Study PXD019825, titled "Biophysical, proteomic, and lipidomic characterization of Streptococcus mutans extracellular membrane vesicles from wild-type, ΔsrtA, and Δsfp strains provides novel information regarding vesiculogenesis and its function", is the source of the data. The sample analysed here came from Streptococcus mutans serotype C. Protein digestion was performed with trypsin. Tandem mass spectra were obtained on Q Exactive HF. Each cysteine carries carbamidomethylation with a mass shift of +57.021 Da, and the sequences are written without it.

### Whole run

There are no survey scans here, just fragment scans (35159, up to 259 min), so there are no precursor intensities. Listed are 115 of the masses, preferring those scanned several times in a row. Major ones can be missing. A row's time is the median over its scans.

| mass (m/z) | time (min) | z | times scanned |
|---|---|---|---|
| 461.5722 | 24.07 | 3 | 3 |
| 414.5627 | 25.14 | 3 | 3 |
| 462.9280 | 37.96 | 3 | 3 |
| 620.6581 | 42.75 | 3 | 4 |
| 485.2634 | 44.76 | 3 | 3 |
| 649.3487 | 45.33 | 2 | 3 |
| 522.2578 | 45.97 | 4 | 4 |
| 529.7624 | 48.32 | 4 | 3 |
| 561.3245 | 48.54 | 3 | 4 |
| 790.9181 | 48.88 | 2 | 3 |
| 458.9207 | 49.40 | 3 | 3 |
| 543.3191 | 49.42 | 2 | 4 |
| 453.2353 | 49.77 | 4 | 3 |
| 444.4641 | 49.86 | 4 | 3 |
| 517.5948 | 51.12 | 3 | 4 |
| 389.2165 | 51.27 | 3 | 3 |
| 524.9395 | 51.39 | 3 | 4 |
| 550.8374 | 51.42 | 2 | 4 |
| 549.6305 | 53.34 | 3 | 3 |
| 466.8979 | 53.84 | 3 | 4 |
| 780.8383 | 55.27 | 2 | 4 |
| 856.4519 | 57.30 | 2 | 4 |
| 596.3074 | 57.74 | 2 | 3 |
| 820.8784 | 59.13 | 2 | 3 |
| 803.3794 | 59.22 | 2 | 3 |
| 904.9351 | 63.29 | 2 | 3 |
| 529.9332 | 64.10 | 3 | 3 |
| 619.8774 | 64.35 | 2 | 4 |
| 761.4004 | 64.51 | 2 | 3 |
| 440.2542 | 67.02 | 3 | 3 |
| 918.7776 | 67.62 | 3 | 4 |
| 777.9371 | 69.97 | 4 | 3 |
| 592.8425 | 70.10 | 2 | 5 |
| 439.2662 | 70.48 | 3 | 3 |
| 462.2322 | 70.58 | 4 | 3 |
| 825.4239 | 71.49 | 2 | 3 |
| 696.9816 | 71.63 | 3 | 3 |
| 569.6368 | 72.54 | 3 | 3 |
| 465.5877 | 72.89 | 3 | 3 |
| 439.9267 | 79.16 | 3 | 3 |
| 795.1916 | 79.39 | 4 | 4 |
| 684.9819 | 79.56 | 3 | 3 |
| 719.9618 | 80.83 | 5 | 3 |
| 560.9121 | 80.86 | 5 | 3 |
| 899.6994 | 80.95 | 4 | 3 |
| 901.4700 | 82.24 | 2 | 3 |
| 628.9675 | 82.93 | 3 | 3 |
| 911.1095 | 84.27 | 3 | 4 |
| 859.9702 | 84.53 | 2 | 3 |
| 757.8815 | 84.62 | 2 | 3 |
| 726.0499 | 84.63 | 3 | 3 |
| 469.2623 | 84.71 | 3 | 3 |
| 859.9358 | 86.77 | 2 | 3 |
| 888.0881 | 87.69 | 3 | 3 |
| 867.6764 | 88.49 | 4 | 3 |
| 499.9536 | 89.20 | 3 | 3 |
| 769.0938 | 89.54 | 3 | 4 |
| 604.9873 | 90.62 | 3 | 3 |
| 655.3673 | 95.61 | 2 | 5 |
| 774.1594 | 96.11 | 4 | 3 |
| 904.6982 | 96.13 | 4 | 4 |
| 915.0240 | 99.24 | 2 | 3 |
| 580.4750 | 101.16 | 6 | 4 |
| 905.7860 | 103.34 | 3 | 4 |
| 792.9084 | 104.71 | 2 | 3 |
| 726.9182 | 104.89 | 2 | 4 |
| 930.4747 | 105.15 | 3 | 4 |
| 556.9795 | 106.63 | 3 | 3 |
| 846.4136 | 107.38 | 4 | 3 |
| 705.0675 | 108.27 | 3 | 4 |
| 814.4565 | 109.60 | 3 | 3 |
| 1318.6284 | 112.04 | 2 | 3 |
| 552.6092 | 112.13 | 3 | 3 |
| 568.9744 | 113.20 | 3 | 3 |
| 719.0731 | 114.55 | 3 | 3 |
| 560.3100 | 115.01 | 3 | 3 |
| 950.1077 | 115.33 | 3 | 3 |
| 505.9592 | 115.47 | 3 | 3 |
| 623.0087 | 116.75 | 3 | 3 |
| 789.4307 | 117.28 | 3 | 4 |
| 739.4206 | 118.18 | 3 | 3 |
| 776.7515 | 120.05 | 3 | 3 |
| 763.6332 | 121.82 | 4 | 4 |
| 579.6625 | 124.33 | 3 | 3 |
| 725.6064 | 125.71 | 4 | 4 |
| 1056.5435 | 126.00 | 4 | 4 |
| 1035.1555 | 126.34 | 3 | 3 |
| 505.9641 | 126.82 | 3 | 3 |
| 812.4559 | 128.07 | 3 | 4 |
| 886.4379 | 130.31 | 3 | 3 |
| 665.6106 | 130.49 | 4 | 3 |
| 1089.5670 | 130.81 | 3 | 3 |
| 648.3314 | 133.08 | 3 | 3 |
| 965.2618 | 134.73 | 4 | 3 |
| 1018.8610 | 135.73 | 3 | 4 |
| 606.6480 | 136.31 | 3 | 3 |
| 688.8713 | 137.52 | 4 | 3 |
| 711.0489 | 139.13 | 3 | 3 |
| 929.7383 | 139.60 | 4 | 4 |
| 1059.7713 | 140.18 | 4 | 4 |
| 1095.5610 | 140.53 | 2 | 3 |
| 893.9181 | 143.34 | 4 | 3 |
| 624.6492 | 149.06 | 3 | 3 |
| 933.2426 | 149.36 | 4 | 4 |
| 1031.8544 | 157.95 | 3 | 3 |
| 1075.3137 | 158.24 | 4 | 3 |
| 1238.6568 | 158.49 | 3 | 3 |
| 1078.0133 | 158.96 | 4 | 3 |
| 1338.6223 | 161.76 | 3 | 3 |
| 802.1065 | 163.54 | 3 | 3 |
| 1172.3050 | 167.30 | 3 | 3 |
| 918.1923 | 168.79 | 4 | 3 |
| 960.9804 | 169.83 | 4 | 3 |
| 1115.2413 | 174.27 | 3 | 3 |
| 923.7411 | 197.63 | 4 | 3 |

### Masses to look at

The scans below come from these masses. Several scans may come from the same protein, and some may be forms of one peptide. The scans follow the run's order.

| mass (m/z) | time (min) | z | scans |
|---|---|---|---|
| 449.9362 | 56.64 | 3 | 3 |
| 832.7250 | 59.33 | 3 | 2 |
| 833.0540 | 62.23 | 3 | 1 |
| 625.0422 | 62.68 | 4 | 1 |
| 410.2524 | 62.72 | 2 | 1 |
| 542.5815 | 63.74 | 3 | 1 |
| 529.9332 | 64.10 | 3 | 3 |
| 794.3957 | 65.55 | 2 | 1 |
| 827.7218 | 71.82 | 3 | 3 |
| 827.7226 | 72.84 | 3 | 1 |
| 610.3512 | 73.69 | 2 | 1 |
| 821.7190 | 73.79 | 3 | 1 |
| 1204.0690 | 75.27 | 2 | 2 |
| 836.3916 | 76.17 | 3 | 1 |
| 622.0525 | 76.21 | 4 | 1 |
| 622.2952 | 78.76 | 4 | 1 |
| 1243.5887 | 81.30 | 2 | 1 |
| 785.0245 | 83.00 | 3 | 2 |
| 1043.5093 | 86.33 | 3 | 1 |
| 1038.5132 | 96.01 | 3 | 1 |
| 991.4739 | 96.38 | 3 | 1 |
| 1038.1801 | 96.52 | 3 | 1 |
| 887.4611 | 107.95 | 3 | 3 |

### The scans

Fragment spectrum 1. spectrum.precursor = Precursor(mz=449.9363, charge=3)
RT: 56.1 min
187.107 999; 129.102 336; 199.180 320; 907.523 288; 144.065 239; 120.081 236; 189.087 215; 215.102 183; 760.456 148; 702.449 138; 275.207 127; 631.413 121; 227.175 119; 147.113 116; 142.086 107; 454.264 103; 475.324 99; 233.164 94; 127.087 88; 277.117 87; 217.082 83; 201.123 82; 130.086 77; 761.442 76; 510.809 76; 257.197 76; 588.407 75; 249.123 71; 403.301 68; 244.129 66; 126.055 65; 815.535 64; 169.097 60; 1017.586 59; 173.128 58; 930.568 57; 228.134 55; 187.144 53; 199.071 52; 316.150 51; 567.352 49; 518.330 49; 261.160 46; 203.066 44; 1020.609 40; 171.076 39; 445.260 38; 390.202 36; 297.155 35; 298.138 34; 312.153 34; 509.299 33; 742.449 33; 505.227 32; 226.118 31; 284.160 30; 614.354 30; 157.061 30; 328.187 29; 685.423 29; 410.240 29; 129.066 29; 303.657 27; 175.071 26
Rank 1: DVLLFELDKKK (99%)
Assigned peaks: {"187.107": "a2", "129.102": "y1-H2O", "199.180": "internal-LL-CO", "907.523": "y7", "120.081": "F immonium", "215.102": "b2", "760.456": "y6", "275.207": "y2", "631.413": "y5", "227.175": "internal-LL", "147.113": "y1", "454.264": "y7^2", "233.164": "internal-LF-CO", "277.117": "internal-FE", "130.086": "y1-NH3", "510.809": "y8^2", "257.197": "y2-H2O", "249.123": "internal-FE-CO", "403.301": "y3", "244.129": "internal-DK", "567.352": "y9^2", "518.330": "y4", "261.160": "internal-LF", "1020.609": "y8", "445.260": "y7-H2O^2", "390.202": "internal-LFE", "742.449": "y6-H2O", "505.227": "internal-FELD", "328.187": "b3"}
Likely also present: DTLSDINLSIKK/3 at m/z 449.59, with b2 217.082, y4 475.324, y5 588.407, y6 702.449, y7 815.535, y9 1017.586

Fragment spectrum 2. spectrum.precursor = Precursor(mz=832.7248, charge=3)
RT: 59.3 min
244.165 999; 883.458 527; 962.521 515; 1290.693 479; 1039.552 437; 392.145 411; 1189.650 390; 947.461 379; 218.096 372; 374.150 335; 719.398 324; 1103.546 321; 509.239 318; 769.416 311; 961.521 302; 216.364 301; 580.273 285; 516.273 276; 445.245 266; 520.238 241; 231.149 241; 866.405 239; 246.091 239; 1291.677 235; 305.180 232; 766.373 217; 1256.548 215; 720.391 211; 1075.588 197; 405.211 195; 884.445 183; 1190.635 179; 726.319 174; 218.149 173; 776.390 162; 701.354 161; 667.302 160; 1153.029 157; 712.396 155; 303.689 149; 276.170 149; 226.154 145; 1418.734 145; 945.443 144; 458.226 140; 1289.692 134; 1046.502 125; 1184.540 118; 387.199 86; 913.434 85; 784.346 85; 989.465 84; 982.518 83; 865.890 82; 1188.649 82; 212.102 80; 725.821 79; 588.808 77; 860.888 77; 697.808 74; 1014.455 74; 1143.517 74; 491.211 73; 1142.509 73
Rank 1: KFEDFVFNDNHGVNGPVAGM[+15.9949]SAK (99%)
Assigned peaks: {"883.458": "y10-CH4SO", "1039.552": "y12-CH4SO", "392.145": "internal-FED", "947.461": "y10", "218.096": "y4-NH3^2", "1103.546": "y12", "509.239": "y5", "769.416": "y9-CH4SO", "580.273": "y6", "516.273": "y6-CH4SO", "520.238": "b4", "305.180": "y3", "766.373": "b6", "1256.548": "b10", "405.211": "b3", "218.149": "y2", "776.390": "y8", "667.302": "b5", "712.396": "y8-CH4SO", "276.170": "b2", "1184.540": "y22^2", "387.199": "b3-H2O", "913.434": "b7", "865.890": "y17^2", "725.821": "b12^2", "860.888": "b15^2", "1014.455": "b19-NH3^2", "1143.517": "b9+i", "491.211": "internal-EDFV", "1142.509": "b9"}
Likely also present: NMQTNIEISSSTIPK/2 at m/z 831.92, with y2 244.165, b2 246.091, b3 374.150, y9 961.521, y11 1188.649, y12 1289.692

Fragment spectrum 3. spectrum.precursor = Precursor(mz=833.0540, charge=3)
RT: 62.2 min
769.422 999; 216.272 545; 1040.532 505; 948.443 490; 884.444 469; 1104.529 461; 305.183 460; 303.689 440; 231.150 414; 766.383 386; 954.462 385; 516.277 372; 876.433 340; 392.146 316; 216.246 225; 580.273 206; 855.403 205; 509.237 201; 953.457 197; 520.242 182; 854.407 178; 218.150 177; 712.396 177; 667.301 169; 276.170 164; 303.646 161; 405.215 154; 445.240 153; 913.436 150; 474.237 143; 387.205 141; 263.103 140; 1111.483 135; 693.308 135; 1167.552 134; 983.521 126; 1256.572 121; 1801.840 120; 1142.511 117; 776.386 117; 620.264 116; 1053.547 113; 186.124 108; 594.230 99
Compared with scan 2, the neutral mass is about 0.99 Da heavier. Shared peaks include scan 2's b7, b9, b10, y2, y3, y5, y6 and y8. Moved by the same mass: that scan's y10 to 948.443, y12 to 1104.529.
Rank 1: KFEDFVFNDNHGVN[+0.9840]GPVAGM[+15.9949]SAK (98%)
Assigned peaks: {"769.422": "y9-CH4SO", "1040.532": "y12-CH4SO", "948.443": "y10", "884.444": "y10-CH4SO", "1104.529": "y12", "305.183": "y3", "766.383": "b6", "516.277": "y6-CH4SO", "392.146": "internal-FED", "580.273": "y6", "509.237": "y5", "520.242": "b4", "218.150": "y2", "712.396": "y8-CH4SO", "667.301": "b5", "276.170": "b2", "405.215": "b3", "445.240": "y5-CH4SO", "913.436": "b7", "387.205": "b3-H2O", "1111.483": "y21^2", "1256.572": "b10", "1142.511": "b9", "776.386": "y8", "620.264": "b10-NH3^2"}

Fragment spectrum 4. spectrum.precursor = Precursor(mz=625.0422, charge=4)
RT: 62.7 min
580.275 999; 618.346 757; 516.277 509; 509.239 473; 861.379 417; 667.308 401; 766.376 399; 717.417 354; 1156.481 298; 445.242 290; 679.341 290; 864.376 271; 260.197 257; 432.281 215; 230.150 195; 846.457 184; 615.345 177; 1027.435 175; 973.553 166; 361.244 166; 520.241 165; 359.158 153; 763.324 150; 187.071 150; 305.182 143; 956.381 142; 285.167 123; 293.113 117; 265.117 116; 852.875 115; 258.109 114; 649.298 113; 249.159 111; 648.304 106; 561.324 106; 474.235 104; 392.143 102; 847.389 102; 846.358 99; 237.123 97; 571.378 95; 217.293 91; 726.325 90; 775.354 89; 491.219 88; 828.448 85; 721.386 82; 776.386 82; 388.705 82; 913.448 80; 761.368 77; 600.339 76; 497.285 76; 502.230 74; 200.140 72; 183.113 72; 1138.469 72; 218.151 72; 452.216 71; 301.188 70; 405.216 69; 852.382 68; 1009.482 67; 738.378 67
Rank 1: KFEDFVFNDNHGVN[+0.9840]GPVAGM[+15.9949]SAK (45%); KFEDFVFNDN[+0.9840]HGVNGPVAGM[+15.9949]SAK (35%); KFEDFVFN[+0.9840]DNHGVNGPVAGM[+15.9949]SAK (10%)
Assigned peaks for the leading candidate: {"580.275": "y6", "516.277": "y6-CH4SO", "509.239": "y5", "861.379": "b15^2", "667.308": "b5", "766.376": "b6", "445.242": "y5-CH4SO", "679.341": "y7", "615.345": "y7-CH4SO", "520.241": "b4", "305.182": "y3", "852.875": "b15-NH3^2", "649.298": "b5-H2O", "392.143": "internal-FED", "775.354": "b13^2", "776.386": "y8", "388.705": "y8^2", "913.448": "b7", "502.230": "b4-H2O", "200.140": "y2-H2O", "218.151": "y2", "452.216": "y4", "405.216": "b3", "852.382": "b15-H2O^2", "1009.482": "b8-H2O", "738.378": "a6"}

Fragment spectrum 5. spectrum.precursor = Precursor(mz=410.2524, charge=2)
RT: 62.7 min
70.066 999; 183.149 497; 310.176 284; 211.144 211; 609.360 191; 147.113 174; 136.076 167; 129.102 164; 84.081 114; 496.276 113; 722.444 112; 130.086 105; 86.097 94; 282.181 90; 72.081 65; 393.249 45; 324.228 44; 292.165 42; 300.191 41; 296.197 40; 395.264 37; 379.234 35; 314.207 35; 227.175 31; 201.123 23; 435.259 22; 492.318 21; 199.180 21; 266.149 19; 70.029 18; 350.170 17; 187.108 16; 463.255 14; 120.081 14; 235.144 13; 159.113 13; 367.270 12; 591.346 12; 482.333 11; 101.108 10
Rank 1: PLLSVYK (99%)
Assigned peaks: {"70.066": "P immonium", "183.149": "a2", "310.176": "y2", "211.144": "b2", "609.360": "y5", "147.113": "y1", "136.076": "Y immonium", "129.102": "y1-H2O", "84.081": "K-NH3 immonium", "496.276": "y4", "722.444": "y6", "130.086": "y1-NH3", "86.097": "L/I immonium", "282.181": "internal-LSV-H2O", "72.081": "V immonium", "393.249": "b4-H2O", "324.228": "b3", "292.165": "y2-H2O", "300.191": "internal-LSV", "296.197": "internal-LLS-H2O", "314.207": "internal-LLS", "227.175": "internal-LL", "201.123": "internal-LS", "492.318": "b5-H2O", "199.180": "internal-LL-CO", "350.170": "internal-SVY", "187.108": "internal-SV", "463.255": "internal-LSVY", "159.113": "internal-SV-CO", "591.346": "y5-H2O", "101.108": "K immonium"}

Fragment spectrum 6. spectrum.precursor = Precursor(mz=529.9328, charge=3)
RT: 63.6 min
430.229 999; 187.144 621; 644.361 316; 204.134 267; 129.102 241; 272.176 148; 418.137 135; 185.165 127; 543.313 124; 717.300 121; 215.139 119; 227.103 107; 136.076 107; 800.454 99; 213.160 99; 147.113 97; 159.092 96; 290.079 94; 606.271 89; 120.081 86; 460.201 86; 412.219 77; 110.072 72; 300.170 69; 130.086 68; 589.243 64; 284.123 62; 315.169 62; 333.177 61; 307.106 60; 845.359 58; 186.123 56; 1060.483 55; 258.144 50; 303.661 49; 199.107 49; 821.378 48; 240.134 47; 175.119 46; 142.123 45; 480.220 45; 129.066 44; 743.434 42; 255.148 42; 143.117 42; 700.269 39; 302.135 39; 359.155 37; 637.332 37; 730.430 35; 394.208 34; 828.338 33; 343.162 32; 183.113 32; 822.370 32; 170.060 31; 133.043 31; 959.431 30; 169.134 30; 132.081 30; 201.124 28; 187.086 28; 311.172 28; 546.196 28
Rank 1: WICEQAGVTLPEGK (99%)
Assigned peaks: {"430.229": "y4", "187.144": "internal-TL-CO", "644.361": "y6", "204.134": "y2", "129.102": "y1-H2O", "272.176": "a2", "418.137": "internal-CEQ", "543.313": "y5", "717.300": "b5", "215.139": "internal-TL", "227.103": "internal-PE", "800.454": "y8", "147.113": "y1", "159.092": "W immonium", "290.079": "internal-CE", "460.201": "b3", "412.219": "y4-H2O", "300.170": "b2", "130.086": "y1-NH3", "589.243": "b4", "284.123": "internal-PEG", "315.169": "y3-H2O", "333.177": "y3", "845.359": "b7", "186.123": "y2-H2O", "258.144": "internal-GVT", "199.107": "internal-PE-CO", "240.134": "internal-GVT-H2O", "129.066": "internal-AG", "743.434": "y7", "700.269": "b5-NH3", "828.338": "b7-NH3", "183.113": "internal-VT-H2O", "133.043": "C(cam) immonium", "201.124": "internal-VT"}

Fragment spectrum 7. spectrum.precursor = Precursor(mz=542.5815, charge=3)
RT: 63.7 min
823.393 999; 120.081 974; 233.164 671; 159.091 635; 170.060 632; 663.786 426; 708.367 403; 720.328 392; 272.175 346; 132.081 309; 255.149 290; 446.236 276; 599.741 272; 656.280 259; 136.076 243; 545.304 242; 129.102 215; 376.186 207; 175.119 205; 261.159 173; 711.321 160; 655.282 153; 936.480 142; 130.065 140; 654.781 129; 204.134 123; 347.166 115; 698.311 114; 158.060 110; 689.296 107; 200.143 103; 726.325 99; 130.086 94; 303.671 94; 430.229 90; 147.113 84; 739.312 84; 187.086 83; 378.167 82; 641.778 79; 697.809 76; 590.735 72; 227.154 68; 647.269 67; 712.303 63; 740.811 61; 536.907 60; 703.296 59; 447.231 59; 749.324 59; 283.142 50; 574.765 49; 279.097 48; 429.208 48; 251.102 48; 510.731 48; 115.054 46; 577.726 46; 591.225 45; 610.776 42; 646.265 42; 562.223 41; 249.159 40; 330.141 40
Rank 1: WICEQAGVTLPEGK with a calcium ion in place of two protons (+37.947 Da) (unlocalised) (40%)
Assigned peaks: {"159.091": "W immonium", "663.786": "y12^2", "720.328": "y13^2", "272.175": "a2", "129.102": "y1-H2O", "711.321": "y13-H2O^2", "655.282": "y12-NH3^2", "654.781": "y12-H2O^2", "204.134": "y2", "130.086": "y1-NH3", "147.113": "y1", "536.907": "parent-NH3^3", "574.765": "y11-H2O^2", "510.731": "y10-NH3^2"}

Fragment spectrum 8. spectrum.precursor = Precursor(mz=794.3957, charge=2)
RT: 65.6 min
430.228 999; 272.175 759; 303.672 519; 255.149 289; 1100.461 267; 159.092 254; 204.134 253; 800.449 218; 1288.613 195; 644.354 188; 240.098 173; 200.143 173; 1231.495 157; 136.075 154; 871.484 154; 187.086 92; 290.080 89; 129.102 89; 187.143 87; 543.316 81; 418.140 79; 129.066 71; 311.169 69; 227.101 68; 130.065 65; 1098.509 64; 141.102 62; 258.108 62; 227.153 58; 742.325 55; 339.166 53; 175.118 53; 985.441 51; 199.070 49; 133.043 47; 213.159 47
Same neutral mass as scan 6, at another charge, but 2 min later. Recurring here: scan 6's y2, y4, y5, y6 and y8.
Rank 1: WICEQAGVTLPEGK (99%)
Assigned peaks: {"430.228": "y4", "272.175": "a2", "159.092": "W immonium", "204.134": "y2", "800.449": "y8", "1288.613": "y12", "644.354": "y6", "240.098": "internal-EQ-H2O", "871.484": "y9", "290.080": "internal-CE", "129.102": "y1-H2O", "543.316": "y5", "418.140": "internal-CEQ", "129.066": "internal-AG", "227.101": "internal-PE", "258.108": "internal-EQ", "133.043": "C(cam) immonium"}

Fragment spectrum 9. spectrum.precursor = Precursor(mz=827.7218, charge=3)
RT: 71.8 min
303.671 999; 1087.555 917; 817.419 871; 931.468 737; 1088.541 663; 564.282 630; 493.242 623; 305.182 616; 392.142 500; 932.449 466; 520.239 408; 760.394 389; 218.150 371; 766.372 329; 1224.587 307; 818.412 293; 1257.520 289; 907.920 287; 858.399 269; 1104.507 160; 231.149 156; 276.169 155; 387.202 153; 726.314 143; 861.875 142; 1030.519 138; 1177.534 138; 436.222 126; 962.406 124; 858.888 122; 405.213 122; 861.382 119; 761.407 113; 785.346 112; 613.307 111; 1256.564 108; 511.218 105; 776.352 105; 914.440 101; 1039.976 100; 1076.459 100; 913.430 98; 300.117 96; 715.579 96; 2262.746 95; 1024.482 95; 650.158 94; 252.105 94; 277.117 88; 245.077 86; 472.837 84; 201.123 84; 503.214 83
Compared with scan 3, this peptide measures about 16.00 Da lighter. Shared peaks include that scan's b2, b3, b4, b6, b7, y2 and y3. Shifted by that mass: scan 3's y5 to 493.242, y6 to 564.282, y8 to 760.394.
Rank 1: KFEDFVFNDN[+0.9840]HGVNGPVAGMSAK (55%); KFEDFVFN[+0.9840]DNHGVNGPVAGMSAK (35%)
Assigned peaks for the leading candidate: {"1087.555": "y12", "817.419": "y9", "931.468": "y10", "564.282": "y6", "493.242": "y5", "305.182": "y3", "392.142": "internal-FED", "520.239": "b4", "760.394": "y8", "218.150": "y2", "766.372": "b6", "1257.520": "b10", "907.920": "y18^2", "858.399": "y17^2", "276.169": "b2", "387.202": "b3-H2O", "726.314": "b12^2", "1030.519": "y11", "436.222": "y4", "405.213": "b3", "861.382": "b15^2", "776.352": "y16-NH3^2", "914.440": "y10-NH3", "913.430": "b7", "277.117": "internal-FE", "245.077": "internal-ED", "201.123": "y2-NH3", "503.214": "b4-NH3"}

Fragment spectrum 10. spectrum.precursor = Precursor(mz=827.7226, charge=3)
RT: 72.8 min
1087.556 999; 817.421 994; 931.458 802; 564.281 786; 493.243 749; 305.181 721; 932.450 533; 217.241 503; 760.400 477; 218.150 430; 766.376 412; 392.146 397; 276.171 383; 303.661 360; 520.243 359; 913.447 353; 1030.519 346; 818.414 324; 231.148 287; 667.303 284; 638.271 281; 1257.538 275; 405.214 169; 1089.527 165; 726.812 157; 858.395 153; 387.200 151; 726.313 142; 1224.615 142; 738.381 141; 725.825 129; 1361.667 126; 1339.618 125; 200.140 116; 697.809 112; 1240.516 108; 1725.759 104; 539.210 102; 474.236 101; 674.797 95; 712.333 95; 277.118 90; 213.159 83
Against scan 3, the neutral mass is about 15.99 Da lighter. Shared peaks include scan 3's b2, b3, b4, b5, b6, b7, y2 and y3. Moved by the same mass: scan 3's y5 to 493.243, y6 to 564.281, y8 to 760.400.
Rank 1: KFEDFVFNDN[+0.9840]HGVNGPVAGMSAK (60%); KFEDFVFN[+0.9840]DNHGVNGPVAGMSAK (40%)
Assigned peaks for the leading candidate: {"1087.556": "y12", "817.421": "y9", "931.458": "y10", "564.281": "y6", "493.243": "y5", "305.181": "y3", "760.400": "y8", "218.150": "y2", "766.376": "b6", "392.146": "internal-FED", "276.171": "b2", "520.243": "b4", "913.447": "b7", "667.303": "b5", "1257.538": "b10", "405.214": "b3", "726.812": "b12^2+i", "858.395": "y17^2", "387.200": "b3-H2O", "726.313": "b12^2", "1224.615": "y13", "738.381": "a6", "200.140": "y2-H2O", "697.809": "b11^2", "1240.516": "b10-NH3", "539.210": "internal-FEDF", "277.118": "internal-FE"}

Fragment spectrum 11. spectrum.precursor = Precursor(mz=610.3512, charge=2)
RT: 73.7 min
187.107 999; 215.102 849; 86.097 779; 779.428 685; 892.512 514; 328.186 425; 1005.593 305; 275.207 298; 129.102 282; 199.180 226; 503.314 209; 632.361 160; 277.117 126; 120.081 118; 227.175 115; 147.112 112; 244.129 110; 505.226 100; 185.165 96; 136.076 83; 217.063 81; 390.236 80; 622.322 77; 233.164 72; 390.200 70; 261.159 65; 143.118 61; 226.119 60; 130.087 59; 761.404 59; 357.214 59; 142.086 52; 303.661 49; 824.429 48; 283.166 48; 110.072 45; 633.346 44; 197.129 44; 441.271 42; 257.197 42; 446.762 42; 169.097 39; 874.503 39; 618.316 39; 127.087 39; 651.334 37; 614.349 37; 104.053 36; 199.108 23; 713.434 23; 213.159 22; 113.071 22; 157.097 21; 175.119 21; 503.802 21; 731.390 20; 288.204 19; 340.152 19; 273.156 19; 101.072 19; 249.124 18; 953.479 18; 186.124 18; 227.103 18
Compared with scan 1, the neutral mass is about 128.10 Da lighter. The peaks in common include scan 1's b2, b3, y1 and y2. Shifted by that mass: scan 1's y4 to 390.236 (y3 here), y5 to 503.314 (y4 here), y6 to 632.361 (y5 here), y7 to 779.428 (y6 here), y8 to 892.512 (y7 here).
Rank 1: DVLLFELDKK (99%)
Assigned peaks: {"187.107": "a2", "215.102": "b2", "86.097": "L/I immonium", "779.428": "y6", "892.512": "y7", "328.186": "b3", "1005.593": "y8", "275.207": "y2", "129.102": "y1-H2O", "199.180": "internal-LL-CO", "503.314": "y4", "632.361": "y5", "277.117": "internal-FE", "120.081": "F immonium", "227.175": "internal-LL", "147.112": "y1", "244.129": "internal-DK", "505.226": "internal-FELD", "185.165": "internal-VL-CO", "390.236": "y3", "233.164": "internal-LF-CO", "390.200": "internal-LFE", "261.159": "internal-LF", "130.087": "y1-NH3", "357.214": "internal-LDK", "441.271": "b4", "257.197": "y2-H2O", "446.762": "y7^2", "874.503": "y7-H2O", "614.349": "y5-H2O", "213.159": "internal-VL", "249.124": "internal-FE-CO"}

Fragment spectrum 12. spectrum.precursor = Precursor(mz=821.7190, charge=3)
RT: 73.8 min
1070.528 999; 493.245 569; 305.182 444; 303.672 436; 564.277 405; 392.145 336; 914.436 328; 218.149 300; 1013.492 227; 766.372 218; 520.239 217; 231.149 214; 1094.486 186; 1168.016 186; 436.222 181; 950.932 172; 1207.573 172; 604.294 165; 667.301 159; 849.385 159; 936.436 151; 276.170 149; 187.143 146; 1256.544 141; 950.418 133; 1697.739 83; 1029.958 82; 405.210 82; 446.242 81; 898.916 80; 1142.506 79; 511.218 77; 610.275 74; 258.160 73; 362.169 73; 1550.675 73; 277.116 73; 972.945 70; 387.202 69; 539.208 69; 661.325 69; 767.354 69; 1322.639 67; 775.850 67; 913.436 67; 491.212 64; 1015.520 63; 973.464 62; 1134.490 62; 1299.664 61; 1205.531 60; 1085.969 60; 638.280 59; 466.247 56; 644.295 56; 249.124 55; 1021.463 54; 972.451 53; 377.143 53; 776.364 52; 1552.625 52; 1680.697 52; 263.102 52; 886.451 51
Against scan 2, this peptide measures about 33.02 Da lighter. Shared peaks include that scan's b4, b5, b6, b7, b9, b10, y2 and y3. Moved by the same mass, divided by the ion's charge: that scan's y10 to 914.436, y12 to 1070.528, y17^2 to 849.385, y22^2 to 1168.016.
Rank 1: KFEDFVFNDNHGVN[-17.0265]GPVAGMSAK (70%)
Assigned peaks: {"1070.528": "y12", "493.245": "y5", "305.182": "y3", "564.277": "y6", "392.145": "internal-FED", "914.436": "y10", "218.149": "y2", "1013.492": "y11", "766.372": "b6", "520.239": "b4", "1094.486": "y21^2", "1168.016": "y22^2", "436.222": "y4", "1207.573": "y13", "604.294": "y13^2", "667.301": "b5", "849.385": "y17^2", "276.170": "b2", "1256.544": "b10", "950.418": "b17^2", "1697.739": "y17", "1029.958": "y20^2", "405.210": "b3", "898.916": "y18^2", "1142.506": "b9", "258.160": "b2-H2O", "362.169": "internal-DFV", "1550.675": "y16", "277.116": "internal-FE", "972.945": "y19^2+i", "387.202": "b3-H2O", "539.208": "internal-FEDF", "661.325": "y14^2", "767.354": "y16-NH3^2", "775.850": "y16^2", "913.436": "b7", "491.212": "internal-EDFV", "1085.969": "y21-NH3^2", "1021.463": "y20-NH3^2", "972.451": "y19^2", "377.143": "internal-FND", "263.102": "internal-DF"}

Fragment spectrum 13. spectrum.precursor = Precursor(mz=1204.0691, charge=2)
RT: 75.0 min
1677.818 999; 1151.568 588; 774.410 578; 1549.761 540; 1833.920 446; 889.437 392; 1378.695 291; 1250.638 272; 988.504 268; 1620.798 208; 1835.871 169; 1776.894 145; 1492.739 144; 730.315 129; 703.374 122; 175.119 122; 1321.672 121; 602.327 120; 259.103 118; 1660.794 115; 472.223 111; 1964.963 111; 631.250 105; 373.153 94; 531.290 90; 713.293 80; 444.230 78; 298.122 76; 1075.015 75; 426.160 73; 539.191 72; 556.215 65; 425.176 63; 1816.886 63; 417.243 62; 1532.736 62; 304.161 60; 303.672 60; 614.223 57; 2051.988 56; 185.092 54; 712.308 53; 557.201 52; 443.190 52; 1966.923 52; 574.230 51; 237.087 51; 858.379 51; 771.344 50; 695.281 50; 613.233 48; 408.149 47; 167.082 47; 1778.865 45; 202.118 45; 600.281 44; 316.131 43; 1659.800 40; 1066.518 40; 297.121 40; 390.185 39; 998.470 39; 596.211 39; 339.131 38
Rank 1: SGNPSMGVGAGNGAVYVDATANLER (99%)
Assigned peaks: {"1677.818": "y17", "1151.568": "y10", "774.410": "y7", "1549.761": "y15", "1833.920": "y19", "889.437": "y8", "1378.695": "y13", "1250.638": "y11", "988.504": "y9", "1620.798": "y16", "1776.894": "y18", "1492.739": "y14", "730.315": "b8", "703.374": "y6", "175.119": "y1", "1321.672": "y12", "602.327": "y5", "259.103": "b3", "1660.794": "y17-NH3", "472.223": "internal-PSMGV", "1964.963": "y20", "631.250": "b7", "373.153": "internal-PSMG", "531.290": "y4", "713.293": "b8-NH3", "298.122": "internal-PSM-H2O", "1075.015": "y22^2", "426.160": "b5-NH3", "556.215": "b6-H2O", "425.176": "b5-H2O", "1816.886": "y19-NH3", "417.243": "y3", "1532.736": "y15-NH3", "304.161": "y2", "614.223": "b7-NH3", "2051.988": "y21", "185.092": "internal-PS", "712.308": "b8-H2O", "557.201": "b6-NH3", "443.190": "b5", "574.230": "b6", "858.379": "b10", "167.082": "internal-PS-H2O", "316.131": "internal-PSM", "1659.800": "y17-H2O", "339.131": "b4-NH3"}

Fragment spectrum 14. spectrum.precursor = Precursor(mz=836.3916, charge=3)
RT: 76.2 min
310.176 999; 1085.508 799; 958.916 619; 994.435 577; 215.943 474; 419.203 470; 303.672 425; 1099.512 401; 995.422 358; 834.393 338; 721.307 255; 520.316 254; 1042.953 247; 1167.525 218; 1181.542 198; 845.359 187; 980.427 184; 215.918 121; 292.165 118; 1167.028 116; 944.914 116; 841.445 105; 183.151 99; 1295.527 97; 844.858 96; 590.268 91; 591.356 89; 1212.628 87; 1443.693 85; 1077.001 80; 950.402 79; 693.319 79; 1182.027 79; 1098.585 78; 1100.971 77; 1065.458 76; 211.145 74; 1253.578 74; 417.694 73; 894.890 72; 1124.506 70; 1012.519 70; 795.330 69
Rank 1: RFDNGMICATENSAVVEAPIYK, carrying a sodium ion in place of a proton (+21.982 Da) at an undetermined site (90%)
Assigned peaks: {"310.176": "y2", "958.916": "b17^2", "994.435": "b8", "419.203": "b3", "1099.512": "b20^2", "834.393": "b7", "721.307": "b6", "520.316": "y4", "1042.953": "b19^2", "1167.525": "y21-NH3^2", "292.165": "y2-H2O", "1167.028": "y21-H2O^2", "841.445": "y7", "183.151": "internal-PI-CO", "1295.527": "b11", "590.268": "b5", "591.356": "y5", "1212.628": "y11", "950.402": "b17-NH3^2", "693.319": "a6", "1098.585": "y10", "1065.458": "b9", "211.145": "internal-PI", "417.694": "b7^2"}

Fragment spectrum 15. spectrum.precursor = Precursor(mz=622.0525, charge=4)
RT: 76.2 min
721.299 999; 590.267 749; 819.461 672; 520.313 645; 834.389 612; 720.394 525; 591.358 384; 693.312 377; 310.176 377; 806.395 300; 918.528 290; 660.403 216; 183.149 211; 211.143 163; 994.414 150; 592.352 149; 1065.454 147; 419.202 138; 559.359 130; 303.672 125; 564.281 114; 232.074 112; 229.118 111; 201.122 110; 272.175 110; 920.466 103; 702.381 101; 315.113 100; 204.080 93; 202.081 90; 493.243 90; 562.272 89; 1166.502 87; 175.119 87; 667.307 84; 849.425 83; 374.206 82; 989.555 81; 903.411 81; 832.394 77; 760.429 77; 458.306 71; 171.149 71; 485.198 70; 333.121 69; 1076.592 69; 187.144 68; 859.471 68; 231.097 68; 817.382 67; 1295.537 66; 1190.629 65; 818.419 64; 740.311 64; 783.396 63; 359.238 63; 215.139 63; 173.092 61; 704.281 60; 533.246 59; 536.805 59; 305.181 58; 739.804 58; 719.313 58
Relative to scan 14, the neutral mass is about 21.97 Da lighter. The peaks in common include that scan's b6, b7, b8, b9, b11, y2, y4 and y5. Moved by the same mass: that scan's y7 to 819.461, y10 to 1076.592, y11 to 1190.629.
Rank 1: RFDNGMICATENSAVVEAPIYK (99%)
Assigned peaks: {"721.299": "b6", "590.267": "b5", "819.461": "y7", "520.313": "y4", "834.389": "b7", "720.394": "y6", "591.358": "y5", "693.312": "a6", "310.176": "y2", "806.395": "a7", "918.528": "y8", "183.149": "internal-PI-CO", "211.143": "internal-PI", "994.414": "b8", "1065.454": "b9", "419.202": "b3", "232.074": "internal-CA", "229.118": "internal-VE", "201.122": "internal-VE-CO", "702.381": "y6-H2O", "315.113": "internal-CAT-H2O", "204.080": "internal-CA-CO", "202.081": "internal-NS", "562.272": "a5", "1166.502": "b10", "374.206": "internal-PIY", "989.555": "y9", "333.121": "internal-CAT", "1076.592": "y10", "231.097": "internal-TE", "1295.537": "b11", "1190.629": "y11", "740.311": "b13-NH3^2", "173.092": "internal-AT", "704.281": "b6-NH3", "533.246": "b4", "739.804": "b13-H2O^2"}

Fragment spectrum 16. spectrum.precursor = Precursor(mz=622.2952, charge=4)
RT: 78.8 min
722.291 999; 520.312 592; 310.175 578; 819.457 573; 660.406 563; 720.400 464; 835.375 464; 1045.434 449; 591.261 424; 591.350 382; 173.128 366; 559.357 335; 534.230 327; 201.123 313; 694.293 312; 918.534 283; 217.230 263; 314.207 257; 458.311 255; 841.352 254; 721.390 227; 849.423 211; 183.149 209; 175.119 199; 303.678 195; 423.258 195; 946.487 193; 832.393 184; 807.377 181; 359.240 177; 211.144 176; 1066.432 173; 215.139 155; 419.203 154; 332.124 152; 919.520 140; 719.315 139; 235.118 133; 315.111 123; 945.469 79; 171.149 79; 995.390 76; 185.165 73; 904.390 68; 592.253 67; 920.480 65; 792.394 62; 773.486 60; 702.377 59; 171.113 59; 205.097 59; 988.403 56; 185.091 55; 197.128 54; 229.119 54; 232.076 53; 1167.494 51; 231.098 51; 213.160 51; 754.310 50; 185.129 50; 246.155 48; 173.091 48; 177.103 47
Compared with scan 15, this peptide measures about 0.97 Da heavier. Shared peaks include that scan's b3, y2, y4, y5, y6, y7 and y8. Moved by the same mass: that scan's b4 to 534.230, b7 to 835.375, b8 to 995.390, b9 to 1066.432, b10 to 1167.494.
Rank 1: RFDN[+0.9840]GMICATENSAVVEAPIYK (98%)
Assigned peaks: {"722.291": "b6", "520.312": "y4", "310.175": "y2", "819.457": "y7", "720.400": "y6", "835.375": "b7", "591.261": "b5", "591.350": "y5", "534.230": "b4", "201.123": "internal-VE-CO", "694.293": "a6", "918.534": "y8", "183.149": "internal-PI-CO", "423.258": "y3", "807.377": "a7", "211.144": "internal-PI", "1066.432": "b9", "419.203": "b3", "995.390": "b8", "702.377": "y6-H2O", "171.113": "internal-AV", "229.119": "internal-VE", "232.076": "internal-CA", "1167.494": "b10", "231.098": "internal-TE", "173.091": "internal-AT"}

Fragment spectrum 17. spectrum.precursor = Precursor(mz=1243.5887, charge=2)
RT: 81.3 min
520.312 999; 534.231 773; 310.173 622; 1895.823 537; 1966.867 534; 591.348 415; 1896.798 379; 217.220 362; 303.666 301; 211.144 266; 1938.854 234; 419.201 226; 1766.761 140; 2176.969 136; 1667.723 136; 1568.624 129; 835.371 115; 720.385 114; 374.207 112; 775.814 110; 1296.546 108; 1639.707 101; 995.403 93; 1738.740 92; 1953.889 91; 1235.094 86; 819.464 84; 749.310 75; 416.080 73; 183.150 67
The same neutral mass as scan 16, at another charge, but 3 min later. Shared peaks include that scan's b4, b7, b8, y2, y4, y5, y6 and y7.
Rank 1: RFDN[+0.9840]GMICATENSAVVEAPIYK (98%)
Assigned peaks: {"520.312": "y4", "534.231": "b4", "310.173": "y2", "1895.823": "b17", "1966.867": "b18", "591.348": "y5", "211.144": "internal-PI", "1938.854": "a18", "419.201": "b3", "1766.761": "b16", "2176.969": "b20", "1667.723": "b15", "1568.624": "b14", "835.371": "b7", "720.385": "y6", "374.207": "internal-PIY", "775.814": "b14-H2O^2", "1296.546": "b11", "1639.707": "a15", "995.403": "b8", "1235.094": "parent-NH3^2", "819.464": "y7", "749.310": "b13^2", "183.150": "internal-PI-CO"}

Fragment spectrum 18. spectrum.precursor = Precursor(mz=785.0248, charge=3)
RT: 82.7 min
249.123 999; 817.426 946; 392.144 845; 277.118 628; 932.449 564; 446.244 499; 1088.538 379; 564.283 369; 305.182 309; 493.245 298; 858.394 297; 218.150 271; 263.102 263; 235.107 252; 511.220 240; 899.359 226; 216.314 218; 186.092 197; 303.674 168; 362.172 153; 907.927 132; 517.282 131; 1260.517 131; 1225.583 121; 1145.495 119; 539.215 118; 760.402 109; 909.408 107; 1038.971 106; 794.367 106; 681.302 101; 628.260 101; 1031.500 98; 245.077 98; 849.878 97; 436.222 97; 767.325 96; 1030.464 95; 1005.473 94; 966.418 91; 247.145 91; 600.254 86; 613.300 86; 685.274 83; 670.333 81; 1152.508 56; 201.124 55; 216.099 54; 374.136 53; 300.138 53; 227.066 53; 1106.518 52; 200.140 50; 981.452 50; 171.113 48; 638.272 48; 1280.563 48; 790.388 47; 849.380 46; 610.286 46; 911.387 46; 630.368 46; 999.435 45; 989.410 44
Rank 1: FEDFVFNDNHGVN[+0.9840]GPVAGMSAK (99%)
Assigned peaks: {"249.123": "a2", "817.426": "y9", "392.144": "b3", "277.118": "b2", "932.449": "y10", "1088.538": "y12", "564.283": "y6", "305.182": "y3", "493.245": "y5", "858.394": "y17^2", "218.150": "y2", "263.102": "internal-DF", "235.107": "internal-DF-CO", "511.220": "a4", "362.172": "internal-DFV", "907.927": "y18^2", "1225.583": "y13", "539.215": "b4", "760.402": "y8", "1038.971": "y20^2", "1031.500": "y11", "245.077": "internal-ED", "849.878": "y17-NH3^2", "436.222": "y4", "767.325": "b6-H2O", "1030.464": "y20-NH3^2", "247.145": "internal-FV", "613.300": "y13^2", "670.333": "y14^2", "201.124": "y2-NH3", "374.136": "b3-H2O", "227.066": "internal-ED-H2O", "200.140": "y2-H2O", "981.452": "y19^2", "171.113": "internal-VA", "638.272": "b5", "849.380": "y17-H2O^2", "610.286": "a5"}

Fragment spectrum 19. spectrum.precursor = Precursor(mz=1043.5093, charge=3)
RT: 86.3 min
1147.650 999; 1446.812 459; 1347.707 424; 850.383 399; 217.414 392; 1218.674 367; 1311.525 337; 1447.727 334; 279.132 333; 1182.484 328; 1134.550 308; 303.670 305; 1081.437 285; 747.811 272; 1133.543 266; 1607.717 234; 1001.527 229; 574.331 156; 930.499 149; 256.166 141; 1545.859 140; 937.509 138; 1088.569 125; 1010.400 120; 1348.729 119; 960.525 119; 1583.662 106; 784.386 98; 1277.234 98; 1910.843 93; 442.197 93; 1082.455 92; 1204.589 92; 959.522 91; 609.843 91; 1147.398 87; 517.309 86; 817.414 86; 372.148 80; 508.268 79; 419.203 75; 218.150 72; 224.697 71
Rank 1: RFDNGM[+15.9949]ICATENSAVVEAPIYKEWLAK (99%)
Assigned peaks: {"1147.650": "y9", "1446.812": "y12", "1347.707": "y11", "850.383": "b7", "1218.674": "y10", "1311.525": "b11", "1182.484": "b10", "1081.437": "b9", "747.811": "b13-H2O^2", "574.331": "y9^2", "1545.859": "y13", "937.509": "y7", "1010.400": "b8", "1583.662": "b14", "1910.843": "b17", "609.843": "y10^2", "517.309": "y4", "817.414": "internal-PIYKEW", "419.203": "b3", "218.150": "y2"}

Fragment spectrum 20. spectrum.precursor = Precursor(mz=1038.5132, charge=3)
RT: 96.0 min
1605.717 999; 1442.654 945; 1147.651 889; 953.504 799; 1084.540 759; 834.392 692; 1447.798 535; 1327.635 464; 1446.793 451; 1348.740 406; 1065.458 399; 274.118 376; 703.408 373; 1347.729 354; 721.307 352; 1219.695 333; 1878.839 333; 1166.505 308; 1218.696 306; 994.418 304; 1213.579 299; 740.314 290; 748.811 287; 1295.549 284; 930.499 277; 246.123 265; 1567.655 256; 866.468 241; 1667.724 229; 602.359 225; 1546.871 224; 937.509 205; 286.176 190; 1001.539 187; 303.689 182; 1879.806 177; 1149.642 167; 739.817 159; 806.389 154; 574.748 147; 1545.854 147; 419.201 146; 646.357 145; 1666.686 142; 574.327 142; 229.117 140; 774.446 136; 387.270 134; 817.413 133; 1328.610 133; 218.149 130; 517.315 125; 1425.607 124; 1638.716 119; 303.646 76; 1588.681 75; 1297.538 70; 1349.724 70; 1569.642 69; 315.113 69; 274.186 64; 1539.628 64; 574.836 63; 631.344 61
Rank 1: RFDNGMICATENSAVVEAPIYKEWLAK with an M+1 precursor (90%)
Assigned peaks: {"1147.651": "y9", "834.392": "b7", "1447.798": "y12+i", "1446.793": "y12", "1348.740": "y11+i", "1065.458": "b9", "1347.729": "y11", "721.307": "b6", "1219.695": "y10+i", "1166.505": "b10", "1218.696": "y10", "994.418": "b8", "740.314": "b13-H2O^2+i", "748.811": "b13^2", "1295.549": "b11", "1567.655": "b14", "937.509": "y7", "739.817": "b13-H2O^2", "806.389": "a7", "574.748": "b10-H2O^2", "1545.854": "y13", "419.201": "b3", "646.357": "y5", "574.327": "y9^2", "774.446": "y6", "218.149": "y2", "517.315": "y4", "631.344": "internal-PIYKE"}

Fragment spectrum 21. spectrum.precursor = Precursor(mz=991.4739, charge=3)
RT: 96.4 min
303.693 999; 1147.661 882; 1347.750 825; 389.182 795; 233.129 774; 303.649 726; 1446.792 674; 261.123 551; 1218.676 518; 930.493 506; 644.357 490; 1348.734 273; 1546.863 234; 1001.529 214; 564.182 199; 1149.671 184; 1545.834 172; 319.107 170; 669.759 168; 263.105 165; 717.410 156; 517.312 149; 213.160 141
Against scan 19, the neutral mass is about 156.11 Da lighter. Recurring here: scan 19's y4, y9, y10 and y12.
Rank 1: FDNGM[+15.9949]ICATENSAVVEAPIYKEWLAK (60%)
Assigned peaks: {"1147.661": "y9", "1347.750": "y11", "1446.792": "y12", "1218.676": "y10", "564.182": "b5-NH3", "319.107": "internal-NGM[+15.9949]", "263.105": "b2", "517.312": "y4"}

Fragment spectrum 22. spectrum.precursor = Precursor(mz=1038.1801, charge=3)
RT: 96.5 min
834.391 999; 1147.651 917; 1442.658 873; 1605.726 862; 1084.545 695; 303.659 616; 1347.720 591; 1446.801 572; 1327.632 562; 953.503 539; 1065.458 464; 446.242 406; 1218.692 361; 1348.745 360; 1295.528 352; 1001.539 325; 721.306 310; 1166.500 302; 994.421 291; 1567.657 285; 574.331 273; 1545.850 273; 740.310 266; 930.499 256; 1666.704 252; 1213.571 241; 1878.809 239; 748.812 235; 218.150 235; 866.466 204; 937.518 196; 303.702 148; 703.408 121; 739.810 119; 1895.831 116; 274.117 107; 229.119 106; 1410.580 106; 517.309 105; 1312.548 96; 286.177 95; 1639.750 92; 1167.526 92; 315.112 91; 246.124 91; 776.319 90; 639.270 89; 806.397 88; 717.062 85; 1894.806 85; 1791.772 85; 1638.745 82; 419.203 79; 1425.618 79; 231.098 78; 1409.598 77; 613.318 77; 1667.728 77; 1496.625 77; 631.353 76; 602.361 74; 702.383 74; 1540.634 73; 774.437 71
Against scan 19, the neutral mass is about 15.99 Da lighter. Recurring here: scan 19's y4, y7, y9, y9^2, y10, y11, y12 and y13. Shifted by that mass: scan 19's b7 to 834.391, b8 to 994.421, b9 to 1065.458, b10 to 1166.500, b11 to 1295.528.
Rank 1: RFDNGMICATENSAVVEAPIYKEWLAK (99%)
Assigned peaks: {"834.391": "b7", "1147.651": "y9", "1347.720": "y11", "1446.801": "y12", "1065.458": "b9", "1218.692": "y10", "1295.528": "b11", "721.306": "b6", "1166.500": "b10", "994.421": "b8", "1567.657": "b14", "574.331": "y9^2", "1545.850": "y13", "740.310": "b13-NH3^2", "1666.704": "b15", "748.812": "b13^2", "218.150": "y2", "937.518": "y7", "739.810": "b13-H2O^2", "229.119": "internal-VE", "517.309": "y4", "639.270": "b11-H2O^2", "806.397": "a7", "1894.806": "b17", "419.203": "b3", "231.098": "internal-TE", "1409.598": "b12", "1496.625": "b13", "774.437": "y6"}
Likely also present: VVSWYDNEMSYTSQLVR/2 at m/z 1038.99, with b3 286.177, y5 602.361, y6 703.408, y7 866.466, y8 953.503, y9 1084.545, y11 1327.632, y12 1442.658, y13 1605.726

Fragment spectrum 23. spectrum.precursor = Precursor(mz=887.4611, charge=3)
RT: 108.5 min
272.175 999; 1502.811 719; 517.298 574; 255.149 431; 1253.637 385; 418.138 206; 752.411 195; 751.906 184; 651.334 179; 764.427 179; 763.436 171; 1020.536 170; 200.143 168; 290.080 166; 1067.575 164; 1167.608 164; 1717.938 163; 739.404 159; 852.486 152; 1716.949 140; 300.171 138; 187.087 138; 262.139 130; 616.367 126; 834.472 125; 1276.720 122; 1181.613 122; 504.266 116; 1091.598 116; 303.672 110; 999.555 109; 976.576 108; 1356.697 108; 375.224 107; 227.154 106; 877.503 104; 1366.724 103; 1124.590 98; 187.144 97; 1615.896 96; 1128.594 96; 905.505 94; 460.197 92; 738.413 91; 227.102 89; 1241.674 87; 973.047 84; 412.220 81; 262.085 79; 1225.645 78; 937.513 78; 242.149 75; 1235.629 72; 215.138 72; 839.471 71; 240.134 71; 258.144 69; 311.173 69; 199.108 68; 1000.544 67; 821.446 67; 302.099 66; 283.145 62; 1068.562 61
Relative to scan 8, the neutral mass is about 1072.58 Da heavier. Shifted by that mass: scan 8's y2 to 1276.720 (y11 here), y4 to 1502.811 (y13 here), y5 to 1615.896 (y14 here), y6 to 1716.949 (y15 here).
Rank 1: WICEQAGVTLPEGKDVLLFELDK (99%)
Assigned peaks: {"272.175": "a2", "1502.811": "y13", "418.138": "internal-CEQ", "752.411": "y13^2+i", "751.906": "y13^2", "651.334": "y5", "1717.938": "y15+i", "1716.949": "y15", "300.171": "b2", "262.139": "y2", "1276.720": "y11", "504.266": "y4", "1091.598": "y9", "976.576": "y8", "375.224": "y3", "877.503": "y7", "1615.896": "y14", "460.197": "b3", "412.220": "internal-PEGK", "240.134": "internal-GVT-H2O", "258.144": "internal-GVT"}

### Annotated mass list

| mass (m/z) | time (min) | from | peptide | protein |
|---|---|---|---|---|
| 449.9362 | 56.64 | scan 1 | DVLLFELDKKK | adhE |
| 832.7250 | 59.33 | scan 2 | KFEDFVFNDNHGVNGPVAGM[+15.9949]SAK | adhE |
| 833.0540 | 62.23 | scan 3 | KFEDFVFNDNHGVN[+0.9840]GPVAGM[+15.9949]SAK | adhE |
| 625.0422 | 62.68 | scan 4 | KFEDFVFNDNHGVN[+0.9840]GPVAGM[+15.9949]SAK (site uncertain) | adhE |
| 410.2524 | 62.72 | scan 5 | PLLSVYK | adhE |
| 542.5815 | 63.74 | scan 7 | WICEQAGVTLPEGK + a calcium ion in place of two protons (+37.947 Da) (site open) (only a guess) | adhE, if the peptide is right |
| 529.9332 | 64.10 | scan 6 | WICEQAGVTLPEGK | adhE |
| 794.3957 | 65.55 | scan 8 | WICEQAGVTLPEGK | adhE |
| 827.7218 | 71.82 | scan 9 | KFEDFVFNDN[+0.9840]HGVNGPVAGMSAK (site uncertain) | adhE |
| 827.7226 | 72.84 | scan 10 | KFEDFVFNDN[+0.9840]HGVNGPVAGMSAK (site uncertain) | adhE |
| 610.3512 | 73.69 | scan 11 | DVLLFELDKK | adhE |
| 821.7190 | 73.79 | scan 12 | KFEDFVFNDNHGVN[-17.0265]GPVAGMSAK (uncertain) | adhE, if the peptide is right |
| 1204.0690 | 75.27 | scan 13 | SGNPSMGVGAGNGAVYVDATANLER | adhE |
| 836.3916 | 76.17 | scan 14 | RFDNGMICATENSAVVEAPIYK with a sodium ion in place of a proton (+21.982 Da) (unlocalised) | adhE |
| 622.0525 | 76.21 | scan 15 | RFDNGMICATENSAVVEAPIYK | adhE |
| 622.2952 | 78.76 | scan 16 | RFDN[+0.9840]GMICATENSAVVEAPIYK | adhE |
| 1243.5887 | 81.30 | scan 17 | RFDN[+0.9840]GMICATENSAVVEAPIYK | adhE |
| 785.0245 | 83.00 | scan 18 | FEDFVFNDNHGVN[+0.9840]GPVAGMSAK | adhE |
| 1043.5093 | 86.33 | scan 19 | RFDNGM[+15.9949]ICATENSAVVEAPIYKEWLAK | adhE |
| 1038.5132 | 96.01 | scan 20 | RFDNGMICATENSAVVEAPIYKEWLAK with an M+1 precursor | adhE |
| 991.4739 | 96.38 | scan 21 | FDNGM[+15.9949]ICATENSAVVEAPIYKEWLAK (uncertain) | adhE, if the peptide is right |
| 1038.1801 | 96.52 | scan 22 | RFDNGMICATENSAVVEAPIYKEWLAK | adhE |
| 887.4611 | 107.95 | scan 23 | WICEQAGVTLPEGKDVLLFELDK | adhE |

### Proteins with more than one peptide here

- Scans 1, 2, 3, 4, 5, 6, 8, 9, 10, 11, 13, 14, 15, 16, 17, 18, 19, 20, 22 and 23: 10 peptides of Aldehyde-alcohol dehydrogenase (adhE, A0AAX1K2M4). These scans cover residues 216-240, 250-276, 292-339 and 351-357 of its 889 residues. Scans 7, 12 and 21 may belong here too.